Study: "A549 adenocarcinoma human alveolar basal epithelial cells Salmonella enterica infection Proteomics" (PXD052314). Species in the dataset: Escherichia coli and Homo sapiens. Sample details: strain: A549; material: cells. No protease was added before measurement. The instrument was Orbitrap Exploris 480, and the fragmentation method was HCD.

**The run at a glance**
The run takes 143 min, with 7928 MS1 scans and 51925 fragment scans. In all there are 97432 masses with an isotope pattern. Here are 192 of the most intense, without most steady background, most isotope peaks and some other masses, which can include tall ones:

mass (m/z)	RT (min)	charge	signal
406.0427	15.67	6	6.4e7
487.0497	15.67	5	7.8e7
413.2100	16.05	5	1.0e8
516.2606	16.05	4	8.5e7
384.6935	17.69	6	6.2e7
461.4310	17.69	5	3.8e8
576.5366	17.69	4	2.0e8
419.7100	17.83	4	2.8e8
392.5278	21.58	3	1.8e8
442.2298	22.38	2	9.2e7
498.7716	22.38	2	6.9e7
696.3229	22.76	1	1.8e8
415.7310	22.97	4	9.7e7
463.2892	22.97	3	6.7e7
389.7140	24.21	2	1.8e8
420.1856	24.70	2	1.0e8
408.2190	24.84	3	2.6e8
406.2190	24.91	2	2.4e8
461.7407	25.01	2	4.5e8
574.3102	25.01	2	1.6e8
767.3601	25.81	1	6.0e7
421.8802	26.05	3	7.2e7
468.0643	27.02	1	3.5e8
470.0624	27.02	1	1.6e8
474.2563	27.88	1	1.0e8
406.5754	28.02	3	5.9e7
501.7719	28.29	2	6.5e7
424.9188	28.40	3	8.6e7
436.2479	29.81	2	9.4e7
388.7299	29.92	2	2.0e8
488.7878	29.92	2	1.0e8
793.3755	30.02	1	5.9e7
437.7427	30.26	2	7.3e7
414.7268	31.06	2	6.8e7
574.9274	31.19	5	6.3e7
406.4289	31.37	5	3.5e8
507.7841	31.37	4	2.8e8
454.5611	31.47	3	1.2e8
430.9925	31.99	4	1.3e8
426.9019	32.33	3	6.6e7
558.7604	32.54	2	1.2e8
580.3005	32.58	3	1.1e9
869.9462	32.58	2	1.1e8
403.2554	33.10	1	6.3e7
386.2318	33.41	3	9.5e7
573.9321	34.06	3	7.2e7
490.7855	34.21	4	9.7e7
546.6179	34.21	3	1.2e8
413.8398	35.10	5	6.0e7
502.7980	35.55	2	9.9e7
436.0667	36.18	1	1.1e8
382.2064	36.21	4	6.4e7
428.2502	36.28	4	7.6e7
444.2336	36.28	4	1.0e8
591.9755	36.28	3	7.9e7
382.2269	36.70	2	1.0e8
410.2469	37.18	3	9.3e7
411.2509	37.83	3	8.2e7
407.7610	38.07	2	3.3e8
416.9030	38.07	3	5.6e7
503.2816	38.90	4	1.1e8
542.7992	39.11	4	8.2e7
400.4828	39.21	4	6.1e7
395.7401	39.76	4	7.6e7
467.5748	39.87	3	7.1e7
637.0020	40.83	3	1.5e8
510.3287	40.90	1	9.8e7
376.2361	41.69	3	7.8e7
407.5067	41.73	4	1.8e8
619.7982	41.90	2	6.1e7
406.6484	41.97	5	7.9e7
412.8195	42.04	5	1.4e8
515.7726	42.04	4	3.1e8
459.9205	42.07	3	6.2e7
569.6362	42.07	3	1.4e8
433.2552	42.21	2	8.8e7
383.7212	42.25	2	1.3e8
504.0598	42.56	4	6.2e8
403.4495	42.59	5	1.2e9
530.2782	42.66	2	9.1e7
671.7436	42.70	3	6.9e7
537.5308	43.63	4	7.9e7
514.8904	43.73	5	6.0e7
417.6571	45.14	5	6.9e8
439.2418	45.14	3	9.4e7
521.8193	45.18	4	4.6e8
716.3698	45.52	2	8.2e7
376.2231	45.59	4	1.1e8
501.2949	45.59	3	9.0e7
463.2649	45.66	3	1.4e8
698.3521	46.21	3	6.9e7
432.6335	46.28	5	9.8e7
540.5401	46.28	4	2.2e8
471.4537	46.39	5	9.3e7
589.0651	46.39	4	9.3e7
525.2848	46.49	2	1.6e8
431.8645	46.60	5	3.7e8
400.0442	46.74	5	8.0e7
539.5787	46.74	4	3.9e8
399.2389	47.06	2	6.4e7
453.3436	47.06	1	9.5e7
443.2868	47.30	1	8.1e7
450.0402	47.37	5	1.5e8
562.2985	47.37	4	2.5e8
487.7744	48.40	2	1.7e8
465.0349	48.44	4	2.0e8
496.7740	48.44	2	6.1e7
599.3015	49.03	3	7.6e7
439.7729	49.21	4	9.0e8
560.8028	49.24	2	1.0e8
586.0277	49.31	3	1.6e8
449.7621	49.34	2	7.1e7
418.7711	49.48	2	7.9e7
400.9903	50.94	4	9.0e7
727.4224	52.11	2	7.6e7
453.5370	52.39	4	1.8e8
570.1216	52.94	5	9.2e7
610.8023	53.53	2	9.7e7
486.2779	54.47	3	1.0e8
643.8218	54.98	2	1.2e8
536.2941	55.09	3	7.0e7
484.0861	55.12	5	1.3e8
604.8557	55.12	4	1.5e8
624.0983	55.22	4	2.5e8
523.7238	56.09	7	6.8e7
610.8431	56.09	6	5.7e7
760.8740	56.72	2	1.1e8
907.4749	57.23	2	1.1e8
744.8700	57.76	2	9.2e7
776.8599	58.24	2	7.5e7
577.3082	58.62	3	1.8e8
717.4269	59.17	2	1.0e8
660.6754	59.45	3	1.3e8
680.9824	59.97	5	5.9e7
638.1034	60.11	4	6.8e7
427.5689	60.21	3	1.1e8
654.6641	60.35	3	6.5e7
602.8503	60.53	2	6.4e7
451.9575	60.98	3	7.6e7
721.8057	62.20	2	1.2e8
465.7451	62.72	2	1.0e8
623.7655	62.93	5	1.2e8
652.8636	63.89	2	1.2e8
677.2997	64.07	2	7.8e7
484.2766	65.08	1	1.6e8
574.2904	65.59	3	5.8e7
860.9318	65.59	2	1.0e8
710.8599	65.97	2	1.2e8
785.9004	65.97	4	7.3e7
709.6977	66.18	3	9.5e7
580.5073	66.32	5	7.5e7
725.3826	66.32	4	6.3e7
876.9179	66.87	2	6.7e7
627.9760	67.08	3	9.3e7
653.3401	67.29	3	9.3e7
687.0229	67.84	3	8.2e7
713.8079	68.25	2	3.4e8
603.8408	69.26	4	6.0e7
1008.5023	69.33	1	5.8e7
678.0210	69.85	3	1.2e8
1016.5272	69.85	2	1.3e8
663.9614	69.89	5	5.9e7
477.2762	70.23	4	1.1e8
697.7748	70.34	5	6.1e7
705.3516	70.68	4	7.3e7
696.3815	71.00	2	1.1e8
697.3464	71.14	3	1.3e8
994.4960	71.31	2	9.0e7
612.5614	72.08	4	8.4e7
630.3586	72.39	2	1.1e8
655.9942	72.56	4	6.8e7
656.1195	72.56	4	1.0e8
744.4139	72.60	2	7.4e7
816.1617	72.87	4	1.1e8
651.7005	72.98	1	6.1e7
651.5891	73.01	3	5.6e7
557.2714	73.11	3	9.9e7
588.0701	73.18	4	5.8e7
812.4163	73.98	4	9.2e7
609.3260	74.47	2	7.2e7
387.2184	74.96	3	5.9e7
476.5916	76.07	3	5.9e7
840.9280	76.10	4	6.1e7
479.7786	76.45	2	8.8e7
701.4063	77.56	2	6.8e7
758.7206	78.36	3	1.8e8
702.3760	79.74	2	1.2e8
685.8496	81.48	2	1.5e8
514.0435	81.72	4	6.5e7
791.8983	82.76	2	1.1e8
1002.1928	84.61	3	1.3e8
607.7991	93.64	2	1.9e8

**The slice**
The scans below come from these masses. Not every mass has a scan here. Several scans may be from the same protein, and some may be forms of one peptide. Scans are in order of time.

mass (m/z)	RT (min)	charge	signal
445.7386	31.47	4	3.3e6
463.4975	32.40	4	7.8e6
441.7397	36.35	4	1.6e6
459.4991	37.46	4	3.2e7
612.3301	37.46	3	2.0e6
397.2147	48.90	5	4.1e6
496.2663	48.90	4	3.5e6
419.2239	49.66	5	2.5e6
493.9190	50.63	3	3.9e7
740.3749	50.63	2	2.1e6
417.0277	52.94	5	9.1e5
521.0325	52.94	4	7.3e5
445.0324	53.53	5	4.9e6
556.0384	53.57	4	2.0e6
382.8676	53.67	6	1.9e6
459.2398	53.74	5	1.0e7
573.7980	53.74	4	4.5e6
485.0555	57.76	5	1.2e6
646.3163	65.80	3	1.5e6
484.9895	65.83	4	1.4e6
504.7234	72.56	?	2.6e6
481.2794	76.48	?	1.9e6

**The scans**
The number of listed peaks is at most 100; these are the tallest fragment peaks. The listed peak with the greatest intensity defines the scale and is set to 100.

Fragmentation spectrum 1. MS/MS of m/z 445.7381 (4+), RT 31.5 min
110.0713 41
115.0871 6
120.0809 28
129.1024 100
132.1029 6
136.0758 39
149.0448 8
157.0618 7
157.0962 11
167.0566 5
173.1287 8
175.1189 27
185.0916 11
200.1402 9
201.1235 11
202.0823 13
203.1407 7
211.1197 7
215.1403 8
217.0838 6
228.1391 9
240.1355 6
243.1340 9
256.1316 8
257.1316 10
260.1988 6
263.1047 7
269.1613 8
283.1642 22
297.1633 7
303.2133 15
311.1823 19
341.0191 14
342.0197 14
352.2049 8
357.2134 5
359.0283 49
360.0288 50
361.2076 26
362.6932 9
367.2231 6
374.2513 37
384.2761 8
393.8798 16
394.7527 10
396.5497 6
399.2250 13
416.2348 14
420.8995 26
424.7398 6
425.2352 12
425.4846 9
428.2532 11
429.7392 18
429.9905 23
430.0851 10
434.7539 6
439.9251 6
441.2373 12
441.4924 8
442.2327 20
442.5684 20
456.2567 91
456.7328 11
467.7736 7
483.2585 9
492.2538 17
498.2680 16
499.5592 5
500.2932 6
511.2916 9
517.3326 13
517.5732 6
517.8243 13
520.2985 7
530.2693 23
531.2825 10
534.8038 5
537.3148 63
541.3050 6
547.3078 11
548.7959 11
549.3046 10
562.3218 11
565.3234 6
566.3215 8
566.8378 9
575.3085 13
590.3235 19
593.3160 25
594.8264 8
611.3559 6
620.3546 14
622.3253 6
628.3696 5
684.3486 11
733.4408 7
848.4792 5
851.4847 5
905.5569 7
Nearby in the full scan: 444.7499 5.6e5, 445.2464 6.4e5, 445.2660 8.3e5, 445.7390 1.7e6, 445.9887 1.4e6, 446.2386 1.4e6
Matches:
#1 ARLDHKFDLM[+15.9949]YAKR (near certain, 99%)
Source protein: Tubulin alpha-1B chain (TUBA1B, P68363) (or a close relative)
Annotation: 110.07 -> immonium H; 120.08 -> immonium F; 136.08 -> immonium Y; 175.12 -> y1; 211.12 -> b2-NH3; 269.16 -> y4^2; 297.16 -> b5^2; 303.21 -> y2; 352.20 -> b6-H2O^2; 361.21 -> b6^2; 367.22 -> y6-CH4SO^2; 374.25 -> y3; 396.55 -> y9^3; 399.23 -> y6^2; 429.74 -> parent-CH4SO^4; 429.99 -> parent-CH4SO^4+i; 441.24 -> parent-H2O^4; 441.49 -> parent-H2O^4+i; 442.23 -> y10^3; 442.57 -> y10^3+i; 456.26 -> b4; 456.73 -> y7^2; 483.26 -> b8-H2O^2; 492.25 -> b8^2; 498.27 -> y8-CH4SO^2; 530.27 -> y8^2; 537.31 -> y4; 548.80 -> b9^2; 565.32 -> a5; 575.31 -> b5-H2O; 593.32 -> b5; 620.35 -> y5-CH4SO; 622.33 -> b10^2; 684.35 -> y5; 733.44 -> y6-CH4SO

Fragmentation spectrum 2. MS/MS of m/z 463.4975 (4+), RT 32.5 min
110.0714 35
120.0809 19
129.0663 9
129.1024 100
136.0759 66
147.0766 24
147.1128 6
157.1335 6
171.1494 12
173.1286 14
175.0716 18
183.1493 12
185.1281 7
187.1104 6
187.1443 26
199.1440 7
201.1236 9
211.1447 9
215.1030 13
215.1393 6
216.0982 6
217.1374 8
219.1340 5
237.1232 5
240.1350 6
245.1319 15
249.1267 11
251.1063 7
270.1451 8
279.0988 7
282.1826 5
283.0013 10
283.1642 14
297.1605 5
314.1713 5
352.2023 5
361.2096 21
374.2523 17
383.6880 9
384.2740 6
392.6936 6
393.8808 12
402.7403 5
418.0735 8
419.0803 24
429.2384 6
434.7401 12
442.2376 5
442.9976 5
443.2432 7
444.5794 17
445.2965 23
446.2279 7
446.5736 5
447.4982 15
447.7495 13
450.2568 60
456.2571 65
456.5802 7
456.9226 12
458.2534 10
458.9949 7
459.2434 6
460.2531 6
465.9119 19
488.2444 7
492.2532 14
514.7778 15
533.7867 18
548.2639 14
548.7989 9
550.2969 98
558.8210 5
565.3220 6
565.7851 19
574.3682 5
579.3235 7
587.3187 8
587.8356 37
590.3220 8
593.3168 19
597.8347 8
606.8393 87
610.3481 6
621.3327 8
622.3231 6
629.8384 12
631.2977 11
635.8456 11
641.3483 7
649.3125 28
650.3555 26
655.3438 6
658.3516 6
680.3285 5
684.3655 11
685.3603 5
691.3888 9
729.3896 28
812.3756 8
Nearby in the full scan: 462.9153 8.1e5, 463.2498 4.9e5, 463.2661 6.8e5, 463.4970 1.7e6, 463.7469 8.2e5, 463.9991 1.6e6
Relative to scan 1, this peptide measures about 71.04 Da heavier. The peaks in common include that scan's b4, b5, b5^2, b6^2, b8^2, b9^2 and b10^2. Moved by the same mass, divided by the ion's charge: scan 1's y2 to 374.25 (y3 here), y3 to 445.30 (y4 here), y8^2 to 565.79 (y9^2 here), y10^3 to 465.91 (y11^3 here).
Matches:
#1 ARLDHKFDLM[+15.9949]YAKRA (near certain, 99%)
Source protein: Tubulin alpha-1B chain (TUBA1B, P68363) (or a close relative)
Annotation: 110.07 -> immonium H; 120.08 -> immonium F; 136.08 -> immonium Y; 297.16 -> b5^2; 352.20 -> b6-H2O^2; 361.21 -> b6^2; 374.25 -> y3; 434.74 -> b7^2; 445.30 -> y4; 447.50 -> parent-CH4SO^4; 447.75 -> parent-CH4SO^4+i; 456.26 -> b4; 458.99 -> parent-H2O^4; 459.24 -> parent-NH3^4; 465.91 -> y11^3; 492.25 -> b8^2; 533.79 -> y9-CH4SO^2; 548.80 -> b9^2; 565.32 -> a5; 565.79 -> y9^2; 593.32 -> b5; 597.83 -> y10-CH4SO^2; 621.33 -> y10-NH3^2; 622.32 -> b10^2; 629.84 -> y10^2; 691.39 -> y6-CH4SO

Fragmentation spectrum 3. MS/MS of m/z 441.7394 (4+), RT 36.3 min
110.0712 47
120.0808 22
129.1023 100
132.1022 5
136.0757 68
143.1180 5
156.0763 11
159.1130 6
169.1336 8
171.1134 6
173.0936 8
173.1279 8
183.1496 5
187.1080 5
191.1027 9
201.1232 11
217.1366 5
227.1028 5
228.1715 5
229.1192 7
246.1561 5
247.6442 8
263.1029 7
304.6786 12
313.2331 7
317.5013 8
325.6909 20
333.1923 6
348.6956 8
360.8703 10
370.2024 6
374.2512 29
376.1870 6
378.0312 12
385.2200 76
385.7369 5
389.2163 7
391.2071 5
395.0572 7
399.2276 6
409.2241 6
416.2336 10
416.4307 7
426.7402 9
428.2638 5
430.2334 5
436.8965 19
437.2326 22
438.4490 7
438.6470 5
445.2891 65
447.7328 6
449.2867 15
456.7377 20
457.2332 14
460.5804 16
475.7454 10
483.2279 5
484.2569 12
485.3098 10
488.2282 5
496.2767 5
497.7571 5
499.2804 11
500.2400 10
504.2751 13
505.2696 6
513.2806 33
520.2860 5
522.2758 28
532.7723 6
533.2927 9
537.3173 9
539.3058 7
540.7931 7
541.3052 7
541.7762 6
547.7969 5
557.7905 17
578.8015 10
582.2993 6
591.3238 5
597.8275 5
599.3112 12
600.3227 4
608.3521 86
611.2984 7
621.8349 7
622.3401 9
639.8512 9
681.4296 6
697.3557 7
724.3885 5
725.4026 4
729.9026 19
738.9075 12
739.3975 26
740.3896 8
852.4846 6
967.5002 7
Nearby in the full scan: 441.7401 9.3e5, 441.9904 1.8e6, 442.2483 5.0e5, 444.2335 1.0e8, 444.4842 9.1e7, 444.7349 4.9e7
Relative to scan 2, this peptide measures about 87.03 Da lighter. Recurring here: that scan's y3 and y4. Shifted by that mass, divided by the ion's charge: scan 2's b10^2 to 578.80 (b9^2 here).
Matches:
#1 RLDHKFDLMYAKRA (near certain, 99%)
Source protein: Tubulin alpha-1B chain (TUBA1B, P68363) (or a close relative)
Annotation: 110.07 -> immonium H; 120.08 -> immonium F; 136.08 -> immonium Y; 201.12 -> internal LD-CO; 229.12 -> internal LD; 246.16 -> y2; 263.10 -> internal FD; 304.68 -> y5^2; 325.69 -> b5^2; 370.20 -> y6^2; 374.25 -> y3; 376.19 -> internal FDL; 385.22 -> b3; 399.23 -> b6^2; 426.74 -> y7^2; 428.26 -> y4-NH3; 437.23 -> parent-H2O^4; 445.29 -> y4; 447.73 -> b7-H2O^2; 456.74 -> b7^2; 460.58 -> y11^3; 475.75 -> y8-NH3^2; 484.26 -> y8^2; 504.28 -> b4-H2O; 513.28 -> b8^2; 522.28 -> b4; 557.79 -> y9^2; 578.80 -> b9^2; 591.32 -> y5-NH3; 608.35 -> y5; 621.83 -> y10^2; 622.34 -> y10^2+i; 739.40 -> y6; 852.48 -> y7; 967.50 -> y8

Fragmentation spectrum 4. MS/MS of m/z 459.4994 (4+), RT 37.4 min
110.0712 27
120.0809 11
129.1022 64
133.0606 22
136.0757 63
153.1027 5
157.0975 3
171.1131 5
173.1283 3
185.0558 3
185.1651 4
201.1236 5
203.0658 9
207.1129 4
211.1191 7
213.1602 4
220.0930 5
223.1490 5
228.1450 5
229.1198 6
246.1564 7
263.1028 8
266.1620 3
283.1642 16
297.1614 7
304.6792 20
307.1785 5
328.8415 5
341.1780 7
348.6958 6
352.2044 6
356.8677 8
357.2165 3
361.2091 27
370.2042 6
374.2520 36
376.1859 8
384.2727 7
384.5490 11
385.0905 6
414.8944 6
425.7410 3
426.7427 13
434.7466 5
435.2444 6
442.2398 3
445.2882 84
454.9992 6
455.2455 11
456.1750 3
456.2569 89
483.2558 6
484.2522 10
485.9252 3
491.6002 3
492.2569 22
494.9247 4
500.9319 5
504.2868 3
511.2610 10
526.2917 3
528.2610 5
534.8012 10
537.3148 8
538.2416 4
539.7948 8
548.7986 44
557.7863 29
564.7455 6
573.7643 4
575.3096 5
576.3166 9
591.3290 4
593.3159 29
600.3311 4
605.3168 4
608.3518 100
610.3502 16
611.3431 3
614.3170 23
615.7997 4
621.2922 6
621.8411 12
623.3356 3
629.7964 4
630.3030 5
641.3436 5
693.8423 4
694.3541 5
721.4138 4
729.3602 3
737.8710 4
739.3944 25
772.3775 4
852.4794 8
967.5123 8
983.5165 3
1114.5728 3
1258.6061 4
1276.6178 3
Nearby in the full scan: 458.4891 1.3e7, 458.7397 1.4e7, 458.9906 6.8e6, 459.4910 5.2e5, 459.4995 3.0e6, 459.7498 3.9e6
Against scan 2, this peptide measures about 15.99 Da lighter. Recurring here: scan 2's b5, b5^2, b6^2, b7^2, b8^2, b9^2, y3 and y4. Moved by the same mass, divided by the ion's charge: that scan's b10^2 to 614.32, y9^2 to 557.79, y10^2 to 621.84.
Matches:
#1 ARLDHKFDLMYAKRA (near certain, 99%)
Source protein: Tubulin alpha-1B chain (TUBA1B, P68363) (or a close relative)
Annotation: 110.07 -> immonium H; 120.08 -> immonium F; 136.08 -> immonium Y; 201.12 -> internal LD-CO; 211.12 -> b2-NH3; 223.15 -> y4^2; 228.15 -> b2; 229.12 -> internal LD; 246.16 -> y2; 263.10 -> internal FD; 266.16 -> internal HK; 297.16 -> b5^2; 304.68 -> y5^2; 352.20 -> b6-H2O^2; 361.21 -> b6^2; 370.20 -> y6^2; 374.25 -> y3; 376.19 -> internal FDL; 414.89 -> y10^3; 425.74 -> b7-H2O^2; 426.74 -> y7^2; 434.75 -> b7^2; 445.29 -> y4; 455.00 -> parent-H2O^4; 455.25 -> parent-NH3^4; 456.26 -> b4; 483.26 -> b8-H2O^2; 484.25 -> y8^2; 492.26 -> b8^2; 528.26 -> internal DHKF; 539.79 -> b9-H2O^2; 548.80 -> b9^2; 557.79 -> y9^2; 575.31 -> b5-H2O; 591.33 -> y5-NH3; 593.32 -> b5; 605.32 -> b10-H2O^2; 608.35 -> y5; 614.32 -> b10^2; 621.84 -> y10^2; 721.41 -> b6; 739.39 -> y6; 852.48 -> y7; 967.51 -> y8; 983.52 -> b8; 1114.57 -> y9

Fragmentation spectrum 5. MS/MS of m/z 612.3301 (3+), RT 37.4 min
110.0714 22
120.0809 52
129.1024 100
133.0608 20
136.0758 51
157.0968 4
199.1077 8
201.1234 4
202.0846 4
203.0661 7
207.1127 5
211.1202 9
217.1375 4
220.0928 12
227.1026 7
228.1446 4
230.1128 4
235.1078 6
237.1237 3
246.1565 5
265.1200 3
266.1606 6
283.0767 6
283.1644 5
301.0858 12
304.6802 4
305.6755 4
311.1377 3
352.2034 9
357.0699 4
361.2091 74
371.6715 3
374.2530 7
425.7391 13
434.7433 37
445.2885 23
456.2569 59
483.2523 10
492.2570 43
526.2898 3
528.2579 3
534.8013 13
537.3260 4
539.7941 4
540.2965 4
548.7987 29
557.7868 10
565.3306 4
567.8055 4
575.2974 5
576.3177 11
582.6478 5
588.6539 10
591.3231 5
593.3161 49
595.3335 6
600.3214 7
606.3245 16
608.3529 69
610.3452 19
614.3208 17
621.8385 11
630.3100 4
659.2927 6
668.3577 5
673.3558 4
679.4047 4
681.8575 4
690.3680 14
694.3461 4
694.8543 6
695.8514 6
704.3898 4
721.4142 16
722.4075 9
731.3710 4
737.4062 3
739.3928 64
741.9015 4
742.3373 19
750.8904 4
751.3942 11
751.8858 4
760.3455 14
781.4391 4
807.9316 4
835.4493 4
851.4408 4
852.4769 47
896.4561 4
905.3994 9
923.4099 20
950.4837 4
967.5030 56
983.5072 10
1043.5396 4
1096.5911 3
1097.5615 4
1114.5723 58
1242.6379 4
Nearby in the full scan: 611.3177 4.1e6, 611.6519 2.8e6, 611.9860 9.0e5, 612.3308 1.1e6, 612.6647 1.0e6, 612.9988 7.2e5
The same neutral mass as scan 4, at another charge and at about the same time. Shared peaks include scan 4's y5, y5^2, y6, y7, y8, y9, y9^2 and y10^2.
Matches:
#1 ARLDHKFDLMYAKRA (near certain, 99%)
Source protein: Tubulin alpha-1B chain (TUBA1B, P68363) (or a close relative)
Annotation: 110.07 -> immonium H; 120.08 -> immonium F; 136.08 -> immonium Y; 207.11 -> internal YA-CO; 211.12 -> b2-NH3; 228.14 -> b2; 235.11 -> internal YA; 246.16 -> y2; 266.16 -> internal HK; 304.68 -> y5^2; 352.20 -> b6-H2O^2; 361.21 -> b6^2; 374.25 -> y3; 425.74 -> b7-H2O^2; 434.74 -> b7^2; 445.29 -> y4; 456.26 -> b4; 483.25 -> b8-H2O^2; 492.26 -> b8^2; 528.26 -> internal DHKF; 539.79 -> b9-H2O^2; 540.30 -> b9-H2O^2+i; 548.80 -> b9^2; 557.79 -> y9^2; 588.65 -> y14^3; 591.32 -> y5-NH3; 593.32 -> b5; 606.32 -> parent-H2O^3; 608.35 -> y5; 614.32 -> b10^2; 621.84 -> y10^2; 681.86 -> y11-NH3^2; 690.37 -> y11^2; 695.85 -> b11^2; 704.39 -> b6-NH3; 721.41 -> b6; 731.37 -> b12^2; 739.39 -> y6; 835.45 -> y7-NH3; 852.48 -> y7; 950.48 -> y8-NH3; 967.50 -> y8; 983.51 -> b8; 1096.59 -> b9; 1114.57 -> y9

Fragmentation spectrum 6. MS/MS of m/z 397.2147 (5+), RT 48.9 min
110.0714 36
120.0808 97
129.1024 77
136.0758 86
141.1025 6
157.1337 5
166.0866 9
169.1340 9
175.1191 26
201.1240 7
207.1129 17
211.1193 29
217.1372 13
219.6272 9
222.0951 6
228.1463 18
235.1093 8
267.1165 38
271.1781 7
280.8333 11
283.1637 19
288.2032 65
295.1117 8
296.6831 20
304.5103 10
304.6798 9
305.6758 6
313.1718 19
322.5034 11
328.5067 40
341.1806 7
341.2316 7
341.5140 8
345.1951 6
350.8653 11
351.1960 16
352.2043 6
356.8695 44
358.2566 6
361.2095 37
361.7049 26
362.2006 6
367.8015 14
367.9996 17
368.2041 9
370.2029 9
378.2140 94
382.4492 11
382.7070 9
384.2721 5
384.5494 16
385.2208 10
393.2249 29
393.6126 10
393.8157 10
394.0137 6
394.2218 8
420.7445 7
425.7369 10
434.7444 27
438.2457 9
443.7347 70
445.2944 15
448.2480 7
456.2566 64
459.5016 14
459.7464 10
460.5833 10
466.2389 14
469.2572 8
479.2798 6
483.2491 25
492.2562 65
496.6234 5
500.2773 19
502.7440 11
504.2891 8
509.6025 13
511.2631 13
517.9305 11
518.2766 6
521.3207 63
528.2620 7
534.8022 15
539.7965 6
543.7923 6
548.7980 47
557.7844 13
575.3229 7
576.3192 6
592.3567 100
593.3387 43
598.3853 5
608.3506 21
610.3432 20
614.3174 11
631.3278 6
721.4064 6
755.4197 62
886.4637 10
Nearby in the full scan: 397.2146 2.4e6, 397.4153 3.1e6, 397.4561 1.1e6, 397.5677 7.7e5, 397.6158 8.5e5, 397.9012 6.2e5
Against scan 4, this peptide measures about 147.07 Da heavier. Shared peaks include that scan's b2, b4, b6, b6^2, b7^2, b8^2, b9^2 and b10^2. Shifted by that mass, divided by the ion's charge: that scan's y2 to 393.22 (y3 here), y3 to 521.32 (y4 here), y4 to 592.36 (y5 here), y4^2 to 296.68 (y5^2 here), y5 to 755.42 (y6 here).
Matches:
#1 ARLDHKFDLMYAKRAF (near certain, 99%)
Source protein: Tubulin alpha-1B chain (TUBA1B, P68363) (or a close relative)
Annotation: 110.07 -> immonium H; 120.08 -> immonium F; 136.08 -> immonium Y; 166.09 -> y1; 207.11 -> internal YA-CO; 211.12 -> b2-NH3; 219.63 -> b4-H2O^2; 228.15 -> b2; 235.11 -> internal YA; 267.12 -> internal MY-CO; 295.11 -> internal MY; 296.68 -> y5^2; 328.51 -> b8^3; 341.23 -> b3; 352.20 -> b6-H2O^2; 361.21 -> b6^2; 378.21 -> y6^2; 385.22 -> internal RLD; 393.22 -> y3; 393.61 -> parent-H2O^5; 393.82 -> parent-H2O^5+i; 394.01 -> parent-H2O^5+2i; 425.74 -> b7-H2O^2; 434.74 -> b7^2; 438.25 -> b4-H2O; 443.73 -> y7^2; 456.26 -> b4; 483.25 -> b8-H2O^2; 492.26 -> b8^2; 500.28 -> y8^2; 504.29 -> y4-NH3; 509.60 -> y12^3; 521.32 -> y4; 539.80 -> b9-H2O^2; 548.80 -> b9^2; 557.78 -> y9^2; 592.36 -> y5; 614.32 -> b10^2; 631.33 -> y10^2; 721.41 -> b6; 755.42 -> y6; 886.46 -> y7

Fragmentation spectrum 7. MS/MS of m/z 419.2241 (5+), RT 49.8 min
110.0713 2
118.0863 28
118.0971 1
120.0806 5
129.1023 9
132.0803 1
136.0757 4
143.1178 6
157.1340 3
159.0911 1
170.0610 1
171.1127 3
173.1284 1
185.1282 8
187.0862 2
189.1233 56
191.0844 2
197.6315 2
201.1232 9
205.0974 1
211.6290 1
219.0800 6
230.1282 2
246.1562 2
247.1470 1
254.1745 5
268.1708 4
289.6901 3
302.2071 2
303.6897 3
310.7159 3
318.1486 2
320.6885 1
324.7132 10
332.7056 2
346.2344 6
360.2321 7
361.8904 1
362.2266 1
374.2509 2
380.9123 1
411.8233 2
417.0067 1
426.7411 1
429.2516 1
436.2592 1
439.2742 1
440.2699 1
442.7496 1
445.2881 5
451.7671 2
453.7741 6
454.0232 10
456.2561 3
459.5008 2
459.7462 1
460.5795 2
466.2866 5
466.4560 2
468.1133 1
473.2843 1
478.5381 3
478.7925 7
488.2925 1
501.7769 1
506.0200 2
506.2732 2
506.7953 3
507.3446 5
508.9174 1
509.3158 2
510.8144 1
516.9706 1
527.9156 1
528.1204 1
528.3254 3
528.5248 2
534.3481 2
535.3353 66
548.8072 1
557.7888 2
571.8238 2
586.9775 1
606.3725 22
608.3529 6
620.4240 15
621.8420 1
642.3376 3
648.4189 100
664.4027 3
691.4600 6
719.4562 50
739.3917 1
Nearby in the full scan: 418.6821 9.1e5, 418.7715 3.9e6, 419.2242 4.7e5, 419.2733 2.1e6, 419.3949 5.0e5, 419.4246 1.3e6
Compared with scan 4, this peptide measures about 257.12 Da heavier. Recurring here: that scan's y2, y3, y4, y5, y6, y7^2, y9^2 and y10^2.
Matches:
#1 AWARLDHKFDLMYAKRA (very likely, 90%)
Source protein: Tubulin alpha-1B chain (TUBA1B, P68363) (or a close relative)
Annotation: 110.07 -> immonium H; 120.08 -> immonium F; 136.08 -> immonium Y; 159.09 -> immonium W; 230.13 -> a2; 246.16 -> y2; 374.25 -> y3; 426.74 -> y7^2; 445.29 -> y4; 460.58 -> y11^3; 557.79 -> y9^2; 608.35 -> y5; 621.84 -> y10^2; 739.39 -> y6

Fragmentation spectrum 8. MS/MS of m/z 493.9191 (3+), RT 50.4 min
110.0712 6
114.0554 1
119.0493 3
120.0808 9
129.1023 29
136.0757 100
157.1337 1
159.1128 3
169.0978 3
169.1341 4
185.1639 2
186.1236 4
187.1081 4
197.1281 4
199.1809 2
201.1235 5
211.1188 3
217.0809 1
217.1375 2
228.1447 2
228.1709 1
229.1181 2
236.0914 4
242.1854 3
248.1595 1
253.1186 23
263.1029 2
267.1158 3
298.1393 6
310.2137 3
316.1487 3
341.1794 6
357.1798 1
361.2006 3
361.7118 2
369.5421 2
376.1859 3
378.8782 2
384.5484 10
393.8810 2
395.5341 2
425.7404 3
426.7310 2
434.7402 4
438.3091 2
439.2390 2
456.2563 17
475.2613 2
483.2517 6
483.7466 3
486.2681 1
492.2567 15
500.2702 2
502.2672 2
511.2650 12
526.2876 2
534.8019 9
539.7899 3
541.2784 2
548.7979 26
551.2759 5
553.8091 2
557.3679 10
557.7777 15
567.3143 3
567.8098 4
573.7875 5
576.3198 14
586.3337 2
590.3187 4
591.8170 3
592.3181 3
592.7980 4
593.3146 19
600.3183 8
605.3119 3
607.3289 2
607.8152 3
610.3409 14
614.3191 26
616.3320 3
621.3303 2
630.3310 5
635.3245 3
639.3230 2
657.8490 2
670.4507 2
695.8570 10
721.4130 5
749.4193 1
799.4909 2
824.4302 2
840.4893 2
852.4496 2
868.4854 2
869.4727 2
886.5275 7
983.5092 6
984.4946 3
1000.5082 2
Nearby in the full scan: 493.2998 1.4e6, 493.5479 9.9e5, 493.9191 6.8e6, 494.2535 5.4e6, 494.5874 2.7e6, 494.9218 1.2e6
Compared with scan 5, the neutral mass is about 355.23 Da lighter. Shared peaks include that scan's b5, b6, b7^2, b8, b8^2, b9^2, b10^2 and b11^2. Moved by the same mass: that scan's y5 to 253.12 (y2 here).
Matches:
#1 ARLDHKFDLMYA (near certain, 99%)
Source protein: Tubulin alpha-1B chain (TUBA1B, P68363) (or a close relative)
Annotation: 110.07 -> immonium H; 120.08 -> immonium F; 136.08 -> immonium Y; 201.12 -> internal LD-CO; 211.12 -> b2-NH3; 228.14 -> b2; 229.12 -> internal LD; 253.12 -> y2; 263.10 -> internal FD; 376.19 -> internal FDL; 425.74 -> b7-H2O^2; 434.74 -> b7^2; 456.26 -> b4; 483.25 -> b8-H2O^2; 483.75 -> b8-NH3^2; 492.26 -> b8^2; 539.79 -> b9-H2O^2; 548.80 -> b9^2; 593.31 -> b5; 605.31 -> b10-H2O^2; 614.32 -> b10^2; 695.86 -> b11^2; 721.41 -> b6; 840.49 -> a7; 868.49 -> b7; 983.51 -> b8

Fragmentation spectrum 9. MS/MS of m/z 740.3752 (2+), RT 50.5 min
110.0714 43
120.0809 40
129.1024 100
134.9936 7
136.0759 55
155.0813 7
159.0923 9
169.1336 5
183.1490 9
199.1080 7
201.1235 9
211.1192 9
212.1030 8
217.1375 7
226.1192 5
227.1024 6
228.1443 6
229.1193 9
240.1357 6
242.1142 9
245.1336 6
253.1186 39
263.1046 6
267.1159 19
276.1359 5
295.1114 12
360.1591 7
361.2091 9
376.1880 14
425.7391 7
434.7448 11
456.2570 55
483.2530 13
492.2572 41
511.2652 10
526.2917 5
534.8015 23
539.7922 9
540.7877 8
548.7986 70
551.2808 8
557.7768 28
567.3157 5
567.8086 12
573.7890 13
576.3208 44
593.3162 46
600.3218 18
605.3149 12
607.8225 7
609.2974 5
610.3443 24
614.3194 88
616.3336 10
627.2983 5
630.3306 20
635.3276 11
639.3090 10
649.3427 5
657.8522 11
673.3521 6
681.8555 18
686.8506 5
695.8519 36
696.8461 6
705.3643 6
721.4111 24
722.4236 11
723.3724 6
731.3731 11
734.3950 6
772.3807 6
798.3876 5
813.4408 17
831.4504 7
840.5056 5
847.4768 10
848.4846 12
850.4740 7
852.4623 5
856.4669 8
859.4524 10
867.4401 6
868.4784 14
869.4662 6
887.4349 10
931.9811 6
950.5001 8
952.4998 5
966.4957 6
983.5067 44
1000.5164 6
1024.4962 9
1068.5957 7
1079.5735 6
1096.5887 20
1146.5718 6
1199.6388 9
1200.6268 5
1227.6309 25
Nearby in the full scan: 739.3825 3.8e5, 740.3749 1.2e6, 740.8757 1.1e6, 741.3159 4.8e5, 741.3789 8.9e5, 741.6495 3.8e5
Same neutral mass as scan 8, in a different charge state and at about the same time. The peaks in common include scan 8's b7, b7^2, b8, b8^2, b9^2, b10^2, b11^2 and y2.
Matches:
#1 ARLDHKFDLMYA (near certain, 99%)
Source protein: Tubulin alpha-1B chain (TUBA1B, P68363) (or a close relative)
Annotation: 110.07 -> immonium H; 120.08 -> immonium F; 136.08 -> immonium Y; 201.12 -> internal LD-CO; 211.12 -> b2-NH3; 217.14 -> internal LM-CO; 228.14 -> b2; 229.12 -> internal LD; 245.13 -> internal LM; 253.12 -> y2; 263.10 -> internal FD; 267.12 -> internal MY-CO; 295.11 -> internal MY; 360.16 -> internal DLM; 361.21 -> b6^2; 376.19 -> internal FDL; 425.74 -> b7-H2O^2; 434.74 -> b7^2; 456.26 -> b4; 483.25 -> b8-H2O^2; 492.26 -> b8^2; 539.79 -> b9-H2O^2; 548.80 -> b9^2; 593.32 -> b5; 605.31 -> b10-H2O^2; 614.32 -> b10^2; 686.85 -> b11-H2O^2; 695.85 -> b11^2; 721.41 -> b6; 731.37 -> parent-H2O^2; 850.47 -> b7-H2O; 868.48 -> b7; 887.43 -> y7; 983.51 -> b8; 1024.50 -> y8; 1068.60 -> a9; 1079.57 -> b9-NH3; 1096.59 -> b9; 1199.64 -> a10; 1227.63 -> b10

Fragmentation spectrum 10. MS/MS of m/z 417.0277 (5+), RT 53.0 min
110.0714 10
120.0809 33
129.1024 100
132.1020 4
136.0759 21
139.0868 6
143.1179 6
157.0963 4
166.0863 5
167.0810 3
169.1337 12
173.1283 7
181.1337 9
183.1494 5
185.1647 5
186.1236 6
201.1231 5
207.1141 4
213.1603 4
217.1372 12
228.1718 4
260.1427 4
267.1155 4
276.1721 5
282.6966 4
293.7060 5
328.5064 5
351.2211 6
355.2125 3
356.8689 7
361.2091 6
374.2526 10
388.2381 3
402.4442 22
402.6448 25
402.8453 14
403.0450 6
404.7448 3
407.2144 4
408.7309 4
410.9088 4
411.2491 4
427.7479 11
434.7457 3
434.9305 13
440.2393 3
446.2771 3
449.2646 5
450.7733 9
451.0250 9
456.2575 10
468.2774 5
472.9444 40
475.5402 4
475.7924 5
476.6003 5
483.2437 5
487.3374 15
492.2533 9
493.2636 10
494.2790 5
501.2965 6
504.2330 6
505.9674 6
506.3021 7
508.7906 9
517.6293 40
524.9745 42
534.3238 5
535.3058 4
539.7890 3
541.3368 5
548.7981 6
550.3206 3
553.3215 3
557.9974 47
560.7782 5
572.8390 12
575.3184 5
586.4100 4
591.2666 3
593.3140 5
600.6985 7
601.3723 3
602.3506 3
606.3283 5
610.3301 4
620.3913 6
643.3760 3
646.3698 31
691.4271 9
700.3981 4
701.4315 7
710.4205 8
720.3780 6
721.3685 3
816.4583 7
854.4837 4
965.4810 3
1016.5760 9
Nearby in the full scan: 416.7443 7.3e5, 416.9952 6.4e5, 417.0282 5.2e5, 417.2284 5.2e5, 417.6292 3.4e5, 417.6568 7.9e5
Against scan 6, the neutral mass is about 99.07 Da heavier. Recurring here: scan 6's b4, b6^2, b7^2, b8^2, b8^3 and b9^2. Shifted by that mass, divided by the ion's charge: that scan's y4 to 620.39 (y5 here), y5 to 691.43 (y6 here), y6 to 854.48 (y7 here), y6^2 to 427.75 (y7^2 here), y7^2 to 493.26 (y8^2 here).
Matches:
#1 ARLDHKFDLMYAKRAFV (near certain, 99%)
Source protein: Tubulin alpha-1B chain (TUBA1B, P68363) (or a close relative)
Annotation: 110.07 -> immonium H; 120.08 -> immonium F; 136.08 -> immonium Y; 328.51 -> b8^3; 361.21 -> b6^2; 427.75 -> y7^2; 434.75 -> b7^2; 456.26 -> b4; 483.24 -> b8-H2O^2; 492.25 -> b8^2; 493.26 -> y8^2; 539.79 -> b9-H2O^2; 548.80 -> b9^2; 593.31 -> b5; 606.33 -> b15^3; 620.39 -> y5; 691.43 -> y6; 854.48 -> y7; 965.48 -> b8-H2O

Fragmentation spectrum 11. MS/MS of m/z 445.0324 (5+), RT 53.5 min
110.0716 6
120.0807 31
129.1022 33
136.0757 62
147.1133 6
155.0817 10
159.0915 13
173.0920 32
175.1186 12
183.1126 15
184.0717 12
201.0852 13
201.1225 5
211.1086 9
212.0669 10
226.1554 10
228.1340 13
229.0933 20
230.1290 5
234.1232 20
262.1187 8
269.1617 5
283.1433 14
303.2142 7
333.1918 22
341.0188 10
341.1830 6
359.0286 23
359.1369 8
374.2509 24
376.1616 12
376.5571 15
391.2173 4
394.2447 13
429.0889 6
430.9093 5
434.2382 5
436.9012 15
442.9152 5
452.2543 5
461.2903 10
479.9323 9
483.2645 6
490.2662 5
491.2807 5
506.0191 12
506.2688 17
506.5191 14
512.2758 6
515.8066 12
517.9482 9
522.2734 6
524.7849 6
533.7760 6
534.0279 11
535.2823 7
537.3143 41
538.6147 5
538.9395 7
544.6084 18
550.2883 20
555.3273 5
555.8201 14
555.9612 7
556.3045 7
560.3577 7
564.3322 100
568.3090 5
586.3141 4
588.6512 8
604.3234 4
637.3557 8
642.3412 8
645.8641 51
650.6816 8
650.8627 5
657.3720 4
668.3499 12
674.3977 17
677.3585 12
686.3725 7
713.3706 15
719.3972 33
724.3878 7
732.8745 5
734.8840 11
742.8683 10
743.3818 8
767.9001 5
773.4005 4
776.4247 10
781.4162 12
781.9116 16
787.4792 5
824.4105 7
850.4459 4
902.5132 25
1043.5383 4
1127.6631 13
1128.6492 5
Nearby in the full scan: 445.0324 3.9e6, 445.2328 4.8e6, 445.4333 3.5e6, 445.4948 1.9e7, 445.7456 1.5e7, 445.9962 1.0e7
Against scan 1, the neutral mass is about 441.20 Da heavier. The peaks in common include that scan's y1, y2, y3, y4 and y4^2.
Matches:
#1 AEAWARLDHKFDLMYAKR (near certain, 99%)
Source protein: Tubulin alpha-1B chain (TUBA1B, P68363) (or a close relative)
Annotation: 110.07 -> immonium H; 120.08 -> immonium F; 136.08 -> immonium Y; 159.09 -> immonium W; 173.09 -> a2; 175.12 -> y1; 201.09 -> b2; 269.16 -> y4^2; 303.21 -> y2; 374.25 -> y3; 391.22 -> y6^2; 436.90 -> y10^3; 522.27 -> y8^2; 537.31 -> y4; 586.31 -> y9^2; 588.65 -> y14^3; 650.68 -> y15^3; 668.35 -> y5; 1043.54 -> y8

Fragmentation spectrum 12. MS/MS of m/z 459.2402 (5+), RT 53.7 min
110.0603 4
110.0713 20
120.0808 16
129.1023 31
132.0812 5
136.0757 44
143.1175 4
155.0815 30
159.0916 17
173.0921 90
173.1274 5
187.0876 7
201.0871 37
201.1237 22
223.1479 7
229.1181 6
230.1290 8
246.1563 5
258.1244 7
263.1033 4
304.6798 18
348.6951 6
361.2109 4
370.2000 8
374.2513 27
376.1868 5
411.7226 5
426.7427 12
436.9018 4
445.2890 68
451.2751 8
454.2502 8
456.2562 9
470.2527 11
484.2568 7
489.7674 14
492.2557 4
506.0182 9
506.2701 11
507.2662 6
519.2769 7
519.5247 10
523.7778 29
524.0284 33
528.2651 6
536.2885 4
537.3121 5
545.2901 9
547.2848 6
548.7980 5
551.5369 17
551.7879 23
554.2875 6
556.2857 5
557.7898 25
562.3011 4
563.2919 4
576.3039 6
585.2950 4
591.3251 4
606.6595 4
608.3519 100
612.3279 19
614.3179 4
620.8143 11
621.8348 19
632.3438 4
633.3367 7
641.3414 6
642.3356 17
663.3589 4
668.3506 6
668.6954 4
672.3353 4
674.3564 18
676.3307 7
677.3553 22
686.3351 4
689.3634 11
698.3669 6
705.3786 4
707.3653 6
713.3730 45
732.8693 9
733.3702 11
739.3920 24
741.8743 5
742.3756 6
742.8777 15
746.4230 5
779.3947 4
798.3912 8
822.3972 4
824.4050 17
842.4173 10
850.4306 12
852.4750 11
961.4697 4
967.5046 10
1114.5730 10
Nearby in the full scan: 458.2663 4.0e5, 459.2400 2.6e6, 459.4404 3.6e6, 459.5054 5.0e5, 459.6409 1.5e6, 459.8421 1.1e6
Relative to scan 11, this peptide measures about 71.04 Da heavier. Recurring here: scan 11's b2. Moved by the same mass, divided by the ion's charge: scan 11's y1 to 246.16 (y2 here), y2 to 374.25 (y3 here), y3 to 445.29 (y4 here), y4 to 608.35 (y5 here), y4^2 to 304.68 (y5^2 here).
Matches:
#1 AEAWARLDHKFDLMYAKRA (near certain, 99%)
Source protein: Tubulin alpha-1B chain (TUBA1B, P68363) (or a close relative)
Annotation: 110.07 -> immonium H; 120.08 -> immonium F; 136.08 -> immonium Y; 159.09 -> immonium W; 173.09 -> a2; 201.09 -> b2; 201.12 -> internal LD-CO; 223.15 -> y4^2; 229.12 -> internal LD; 230.13 -> internal AW-CO; 246.16 -> y2; 258.12 -> internal AW; 263.10 -> internal FD; 304.68 -> y5^2; 370.20 -> y6^2; 374.25 -> y3; 376.19 -> internal FDL; 426.74 -> y7^2; 445.29 -> y4; 456.26 -> internal ARLD; 484.26 -> y8^2; 557.79 -> y9^2; 591.33 -> y5-NH3; 608.35 -> y5; 612.33 -> y15^3; 621.83 -> y10^2; 674.36 -> y16^3; 739.39 -> y6; 852.48 -> y7; 967.50 -> y8; 1114.57 -> y9

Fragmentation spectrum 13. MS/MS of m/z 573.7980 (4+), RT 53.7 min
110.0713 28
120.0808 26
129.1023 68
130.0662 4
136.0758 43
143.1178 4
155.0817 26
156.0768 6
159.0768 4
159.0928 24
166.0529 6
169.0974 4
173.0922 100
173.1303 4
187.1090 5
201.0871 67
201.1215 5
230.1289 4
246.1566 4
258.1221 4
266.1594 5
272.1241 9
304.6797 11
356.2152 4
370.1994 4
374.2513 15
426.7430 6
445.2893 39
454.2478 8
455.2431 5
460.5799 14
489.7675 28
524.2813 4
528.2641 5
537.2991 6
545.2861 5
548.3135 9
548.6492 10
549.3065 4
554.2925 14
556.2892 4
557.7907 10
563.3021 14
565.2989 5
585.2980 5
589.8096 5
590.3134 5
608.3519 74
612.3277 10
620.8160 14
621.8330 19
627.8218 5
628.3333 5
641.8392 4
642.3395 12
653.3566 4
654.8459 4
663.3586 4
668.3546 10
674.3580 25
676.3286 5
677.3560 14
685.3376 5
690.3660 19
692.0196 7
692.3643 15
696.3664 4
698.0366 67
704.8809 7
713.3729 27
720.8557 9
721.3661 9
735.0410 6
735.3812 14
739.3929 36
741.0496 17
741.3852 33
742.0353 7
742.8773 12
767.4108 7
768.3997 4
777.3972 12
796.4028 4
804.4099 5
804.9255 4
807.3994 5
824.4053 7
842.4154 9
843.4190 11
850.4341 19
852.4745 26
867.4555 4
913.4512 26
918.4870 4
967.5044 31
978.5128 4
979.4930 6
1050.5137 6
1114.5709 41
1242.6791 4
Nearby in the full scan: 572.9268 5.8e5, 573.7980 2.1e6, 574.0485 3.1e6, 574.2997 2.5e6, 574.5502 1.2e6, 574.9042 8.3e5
Same neutral mass as scan 12, at another charge and at about the same time. Recurring here: that scan's y7, y7^2, y8, y9, y9^2, y10^2, y15^3 and y16^3.
Matches:
#1 AEAWARLDHKFDLMYAKRA (near certain, 99%)
Source protein: Tubulin alpha-1B chain (TUBA1B, P68363) (or a close relative)
Annotation: 110.07 -> immonium H; 120.08 -> immonium F; 136.08 -> immonium Y; 159.09 -> immonium W; 173.09 -> a2; 201.09 -> b2; 230.13 -> internal AW-CO; 246.16 -> y2; 258.12 -> internal AW; 266.16 -> internal HK; 272.12 -> b3; 304.68 -> y5^2; 370.20 -> y6^2; 374.25 -> y3; 426.74 -> y7^2; 445.29 -> y4; 460.58 -> y11^3; 557.79 -> y9^2; 589.81 -> b10^2; 590.31 -> b10^2+i; 608.35 -> y5; 612.33 -> y15^3; 621.83 -> y10^2; 674.36 -> y16^3; 685.34 -> b6; 690.37 -> y11^2; 698.04 -> y17^3; 720.86 -> b12^2; 735.04 -> b18^3; 735.38 -> b18^3+i; 739.39 -> y6; 741.05 -> y18^3; 741.39 -> y18^3+i; 777.40 -> b13^2; 852.47 -> y7; 913.45 -> b8; 967.50 -> y8; 1050.51 -> b9; 1114.57 -> y9

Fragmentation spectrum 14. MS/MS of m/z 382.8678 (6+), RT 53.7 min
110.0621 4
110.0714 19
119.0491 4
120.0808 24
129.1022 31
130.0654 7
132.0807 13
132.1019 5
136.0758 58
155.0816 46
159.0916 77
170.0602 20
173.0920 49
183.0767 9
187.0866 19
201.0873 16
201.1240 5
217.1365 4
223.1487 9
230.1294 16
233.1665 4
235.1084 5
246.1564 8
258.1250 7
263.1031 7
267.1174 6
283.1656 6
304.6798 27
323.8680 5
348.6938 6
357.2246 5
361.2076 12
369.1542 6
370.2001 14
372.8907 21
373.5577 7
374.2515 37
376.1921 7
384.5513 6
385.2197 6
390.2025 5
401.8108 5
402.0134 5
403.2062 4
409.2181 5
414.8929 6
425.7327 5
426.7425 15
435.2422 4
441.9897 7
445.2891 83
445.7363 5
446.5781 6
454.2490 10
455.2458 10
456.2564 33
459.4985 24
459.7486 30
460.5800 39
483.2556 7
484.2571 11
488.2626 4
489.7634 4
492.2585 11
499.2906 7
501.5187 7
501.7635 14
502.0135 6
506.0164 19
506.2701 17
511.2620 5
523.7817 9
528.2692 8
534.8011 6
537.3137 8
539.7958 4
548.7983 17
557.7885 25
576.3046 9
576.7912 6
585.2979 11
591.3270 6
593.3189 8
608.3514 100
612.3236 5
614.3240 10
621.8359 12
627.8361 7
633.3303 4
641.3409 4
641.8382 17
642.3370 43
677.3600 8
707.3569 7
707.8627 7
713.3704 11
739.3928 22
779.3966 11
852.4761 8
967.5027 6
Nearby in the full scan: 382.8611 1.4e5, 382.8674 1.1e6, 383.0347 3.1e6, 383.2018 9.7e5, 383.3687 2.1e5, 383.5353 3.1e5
The same neutral mass as scan 13, in a different charge state and at about the same time. The peaks in common include scan 13's y6, y6^2, y7, y7^2, y8, y9^2, y10^2 and y11^3.
Matches:
#1 AEAWARLDHKFDLMYAKRA (near certain, 99%)
Source protein: Tubulin alpha-1B chain (TUBA1B, P68363) (or a close relative)
Annotation: 110.07 -> immonium H; 120.08 -> immonium F; 136.08 -> immonium Y; 159.09 -> immonium W; 173.09 -> a2; 183.08 -> b2-H2O; 201.09 -> b2; 223.15 -> y4^2; 230.13 -> internal AW-CO; 235.11 -> internal YA; 246.16 -> y2; 258.13 -> internal AW; 263.10 -> internal FD; 304.68 -> y5^2; 357.22 -> y3-NH3; 370.20 -> y6^2; 374.25 -> y3; 385.22 -> internal RLD; 414.89 -> y10^3; 426.74 -> y7^2; 445.29 -> y4; 456.26 -> internal ARLD; 460.58 -> y11^3; 484.26 -> y8^2; 557.79 -> y9^2; 591.33 -> y5-NH3; 608.35 -> y5; 621.84 -> y10^2; 739.39 -> y6; 852.48 -> y7; 967.50 -> y8

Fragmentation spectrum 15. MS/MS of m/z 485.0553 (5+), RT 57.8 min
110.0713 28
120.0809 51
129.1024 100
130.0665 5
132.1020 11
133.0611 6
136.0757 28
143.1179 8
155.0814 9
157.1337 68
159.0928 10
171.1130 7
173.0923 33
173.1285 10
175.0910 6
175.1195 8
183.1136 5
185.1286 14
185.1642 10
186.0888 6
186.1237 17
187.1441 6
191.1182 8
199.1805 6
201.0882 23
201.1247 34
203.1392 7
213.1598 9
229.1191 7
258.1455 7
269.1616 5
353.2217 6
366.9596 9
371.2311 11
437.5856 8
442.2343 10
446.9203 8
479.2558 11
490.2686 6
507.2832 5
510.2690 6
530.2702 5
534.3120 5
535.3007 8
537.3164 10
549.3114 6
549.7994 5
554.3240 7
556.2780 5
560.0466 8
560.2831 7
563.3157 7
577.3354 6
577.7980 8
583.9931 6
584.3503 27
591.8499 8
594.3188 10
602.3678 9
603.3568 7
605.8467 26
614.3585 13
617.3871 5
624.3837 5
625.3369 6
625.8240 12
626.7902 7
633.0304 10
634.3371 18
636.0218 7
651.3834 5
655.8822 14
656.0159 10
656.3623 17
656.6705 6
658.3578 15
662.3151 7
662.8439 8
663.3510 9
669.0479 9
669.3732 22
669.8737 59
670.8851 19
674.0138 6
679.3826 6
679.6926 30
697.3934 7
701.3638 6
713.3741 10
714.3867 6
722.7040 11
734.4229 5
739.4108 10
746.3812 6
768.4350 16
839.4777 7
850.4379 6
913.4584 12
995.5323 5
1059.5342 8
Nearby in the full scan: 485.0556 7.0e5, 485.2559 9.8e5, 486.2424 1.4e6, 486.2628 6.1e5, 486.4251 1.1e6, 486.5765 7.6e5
Compared with scan 1, this peptide measures about 641.32 Da heavier. Recurring here: that scan's y1, y4, y4^2, y8^2 and y10^3.
Matches:
#1 AIAEAWARLDHKFDLM[+15.9949]YAKR (near certain, 99%)
Source protein: Tubulin alpha-1B chain (TUBA1B, P68363) (or a close relative)
Annotation: 110.07 -> immonium H; 120.08 -> immonium F; 136.08 -> immonium Y; 157.13 -> a2; 159.09 -> immonium W; 175.12 -> y1; 185.13 -> b2; 269.16 -> y4^2; 442.23 -> y10^3; 530.27 -> y8^2; 537.32 -> y4; 594.32 -> y9^2; 656.02 -> y15^3; 662.84 -> y10^2; 663.35 -> y10^2+i; 679.69 -> y16^3; 722.70 -> y17^3; 746.38 -> y18^3; 995.53 -> y8-CH4SO; 1059.53 -> y8

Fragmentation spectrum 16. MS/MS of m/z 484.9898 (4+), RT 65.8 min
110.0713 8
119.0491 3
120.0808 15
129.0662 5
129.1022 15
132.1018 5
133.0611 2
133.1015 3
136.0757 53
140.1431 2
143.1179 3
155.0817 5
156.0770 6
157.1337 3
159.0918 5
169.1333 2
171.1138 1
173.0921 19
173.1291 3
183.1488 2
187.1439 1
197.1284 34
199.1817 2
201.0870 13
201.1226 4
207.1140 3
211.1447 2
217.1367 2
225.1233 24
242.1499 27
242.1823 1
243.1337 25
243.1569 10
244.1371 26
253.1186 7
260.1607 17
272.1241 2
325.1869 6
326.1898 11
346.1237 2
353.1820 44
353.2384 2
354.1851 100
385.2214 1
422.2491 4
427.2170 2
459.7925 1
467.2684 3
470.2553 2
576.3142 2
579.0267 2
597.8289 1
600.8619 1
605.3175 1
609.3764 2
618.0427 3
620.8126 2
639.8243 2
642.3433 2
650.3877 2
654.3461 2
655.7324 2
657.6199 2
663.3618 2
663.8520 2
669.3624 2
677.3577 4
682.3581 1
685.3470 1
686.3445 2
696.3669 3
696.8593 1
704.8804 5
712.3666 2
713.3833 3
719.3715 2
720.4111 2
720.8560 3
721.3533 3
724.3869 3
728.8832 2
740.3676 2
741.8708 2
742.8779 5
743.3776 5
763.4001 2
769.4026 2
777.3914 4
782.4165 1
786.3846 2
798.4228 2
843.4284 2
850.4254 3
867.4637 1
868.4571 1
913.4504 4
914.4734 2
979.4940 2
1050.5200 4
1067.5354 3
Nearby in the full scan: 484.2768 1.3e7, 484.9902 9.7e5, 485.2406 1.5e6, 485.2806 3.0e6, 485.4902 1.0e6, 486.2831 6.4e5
Against scan 13, this peptide measures about 355.23 Da lighter. Recurring here: scan 13's b2, b3, b6, b8, b9, b12^2 and b13^2. Shifted by that mass: that scan's y5 to 253.12 (y2 here).
Matches:
#1 AEAWARLDHKFDLMYA (near certain, 99%)
Source protein: Tubulin alpha-1B chain (TUBA1B, P68363) (or a close relative)
Annotation: 110.07 -> immonium H; 120.08 -> immonium F; 136.08 -> immonium Y; 159.09 -> immonium W; 173.09 -> a2; 201.09 -> b2; 253.12 -> y2; 272.12 -> b3; 385.22 -> internal RLD; 654.35 -> b11-H2O^2; 685.35 -> b6; 720.86 -> b12^2; 721.35 -> b12^2+i; 740.37 -> y12^2; 777.39 -> b13^2; 798.42 -> b7; 913.45 -> b8; 1050.52 -> b9

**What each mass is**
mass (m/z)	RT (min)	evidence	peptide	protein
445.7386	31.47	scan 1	ARLDHKFDLM[+15.9949]YAKR	TUBA1B (or a close relative)
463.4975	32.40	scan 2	ARLDHKFDLM[+15.9949]YAKRA	TUBA1B (or a close relative)
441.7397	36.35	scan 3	RLDHKFDLMYAKRA	TUBA1B (or a close relative)
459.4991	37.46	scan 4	ARLDHKFDLMYAKRA	TUBA1B (or a close relative)
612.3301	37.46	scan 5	ARLDHKFDLMYAKRA	TUBA1B (or a close relative)
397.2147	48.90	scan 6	ARLDHKFDLMYAKRAF	TUBA1B (or a close relative)
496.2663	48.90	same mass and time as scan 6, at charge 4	ARLDHKFDLMYAKRAF	TUBA1B (or a close relative)
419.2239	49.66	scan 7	AWARLDHKFDLMYAKRA	TUBA1B (or a close relative)
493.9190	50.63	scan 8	ARLDHKFDLMYA	TUBA1B (or a close relative)
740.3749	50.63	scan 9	ARLDHKFDLMYA	TUBA1B (or a close relative)
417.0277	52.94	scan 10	ARLDHKFDLMYAKRAFV	TUBA1B (or a close relative)
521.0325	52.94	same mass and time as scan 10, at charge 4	ARLDHKFDLMYAKRAFV	TUBA1B (or a close relative)
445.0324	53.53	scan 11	AEAWARLDHKFDLMYAKR	TUBA1B (or a close relative)
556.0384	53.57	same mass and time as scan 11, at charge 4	AEAWARLDHKFDLMYAKR	TUBA1B (or a close relative)
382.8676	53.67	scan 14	AEAWARLDHKFDLMYAKRA	TUBA1B (or a close relative)
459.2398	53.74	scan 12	AEAWARLDHKFDLMYAKRA	TUBA1B (or a close relative)
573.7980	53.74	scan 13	AEAWARLDHKFDLMYAKRA	TUBA1B (or a close relative)
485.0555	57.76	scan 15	AIAEAWARLDHKFDLM[+15.9949]YAKR	TUBA1B (or a close relative)
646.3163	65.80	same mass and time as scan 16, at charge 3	AEAWARLDHKFDLMYA	TUBA1B (or a close relative)
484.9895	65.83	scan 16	AEAWARLDHKFDLMYA	TUBA1B (or a close relative)
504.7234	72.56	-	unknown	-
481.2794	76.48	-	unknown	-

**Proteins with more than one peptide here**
- Scans 1, 2, 3, 4, 5, 6, 7, 8, 9, 10, 11, 12, 13, 14, 15 and 16: 11 peptides of Tubulin alpha-1B chain (TUBA1B, P68363). These scans cover residues 383-405 of its 451 residues. Each could also come from a close relative.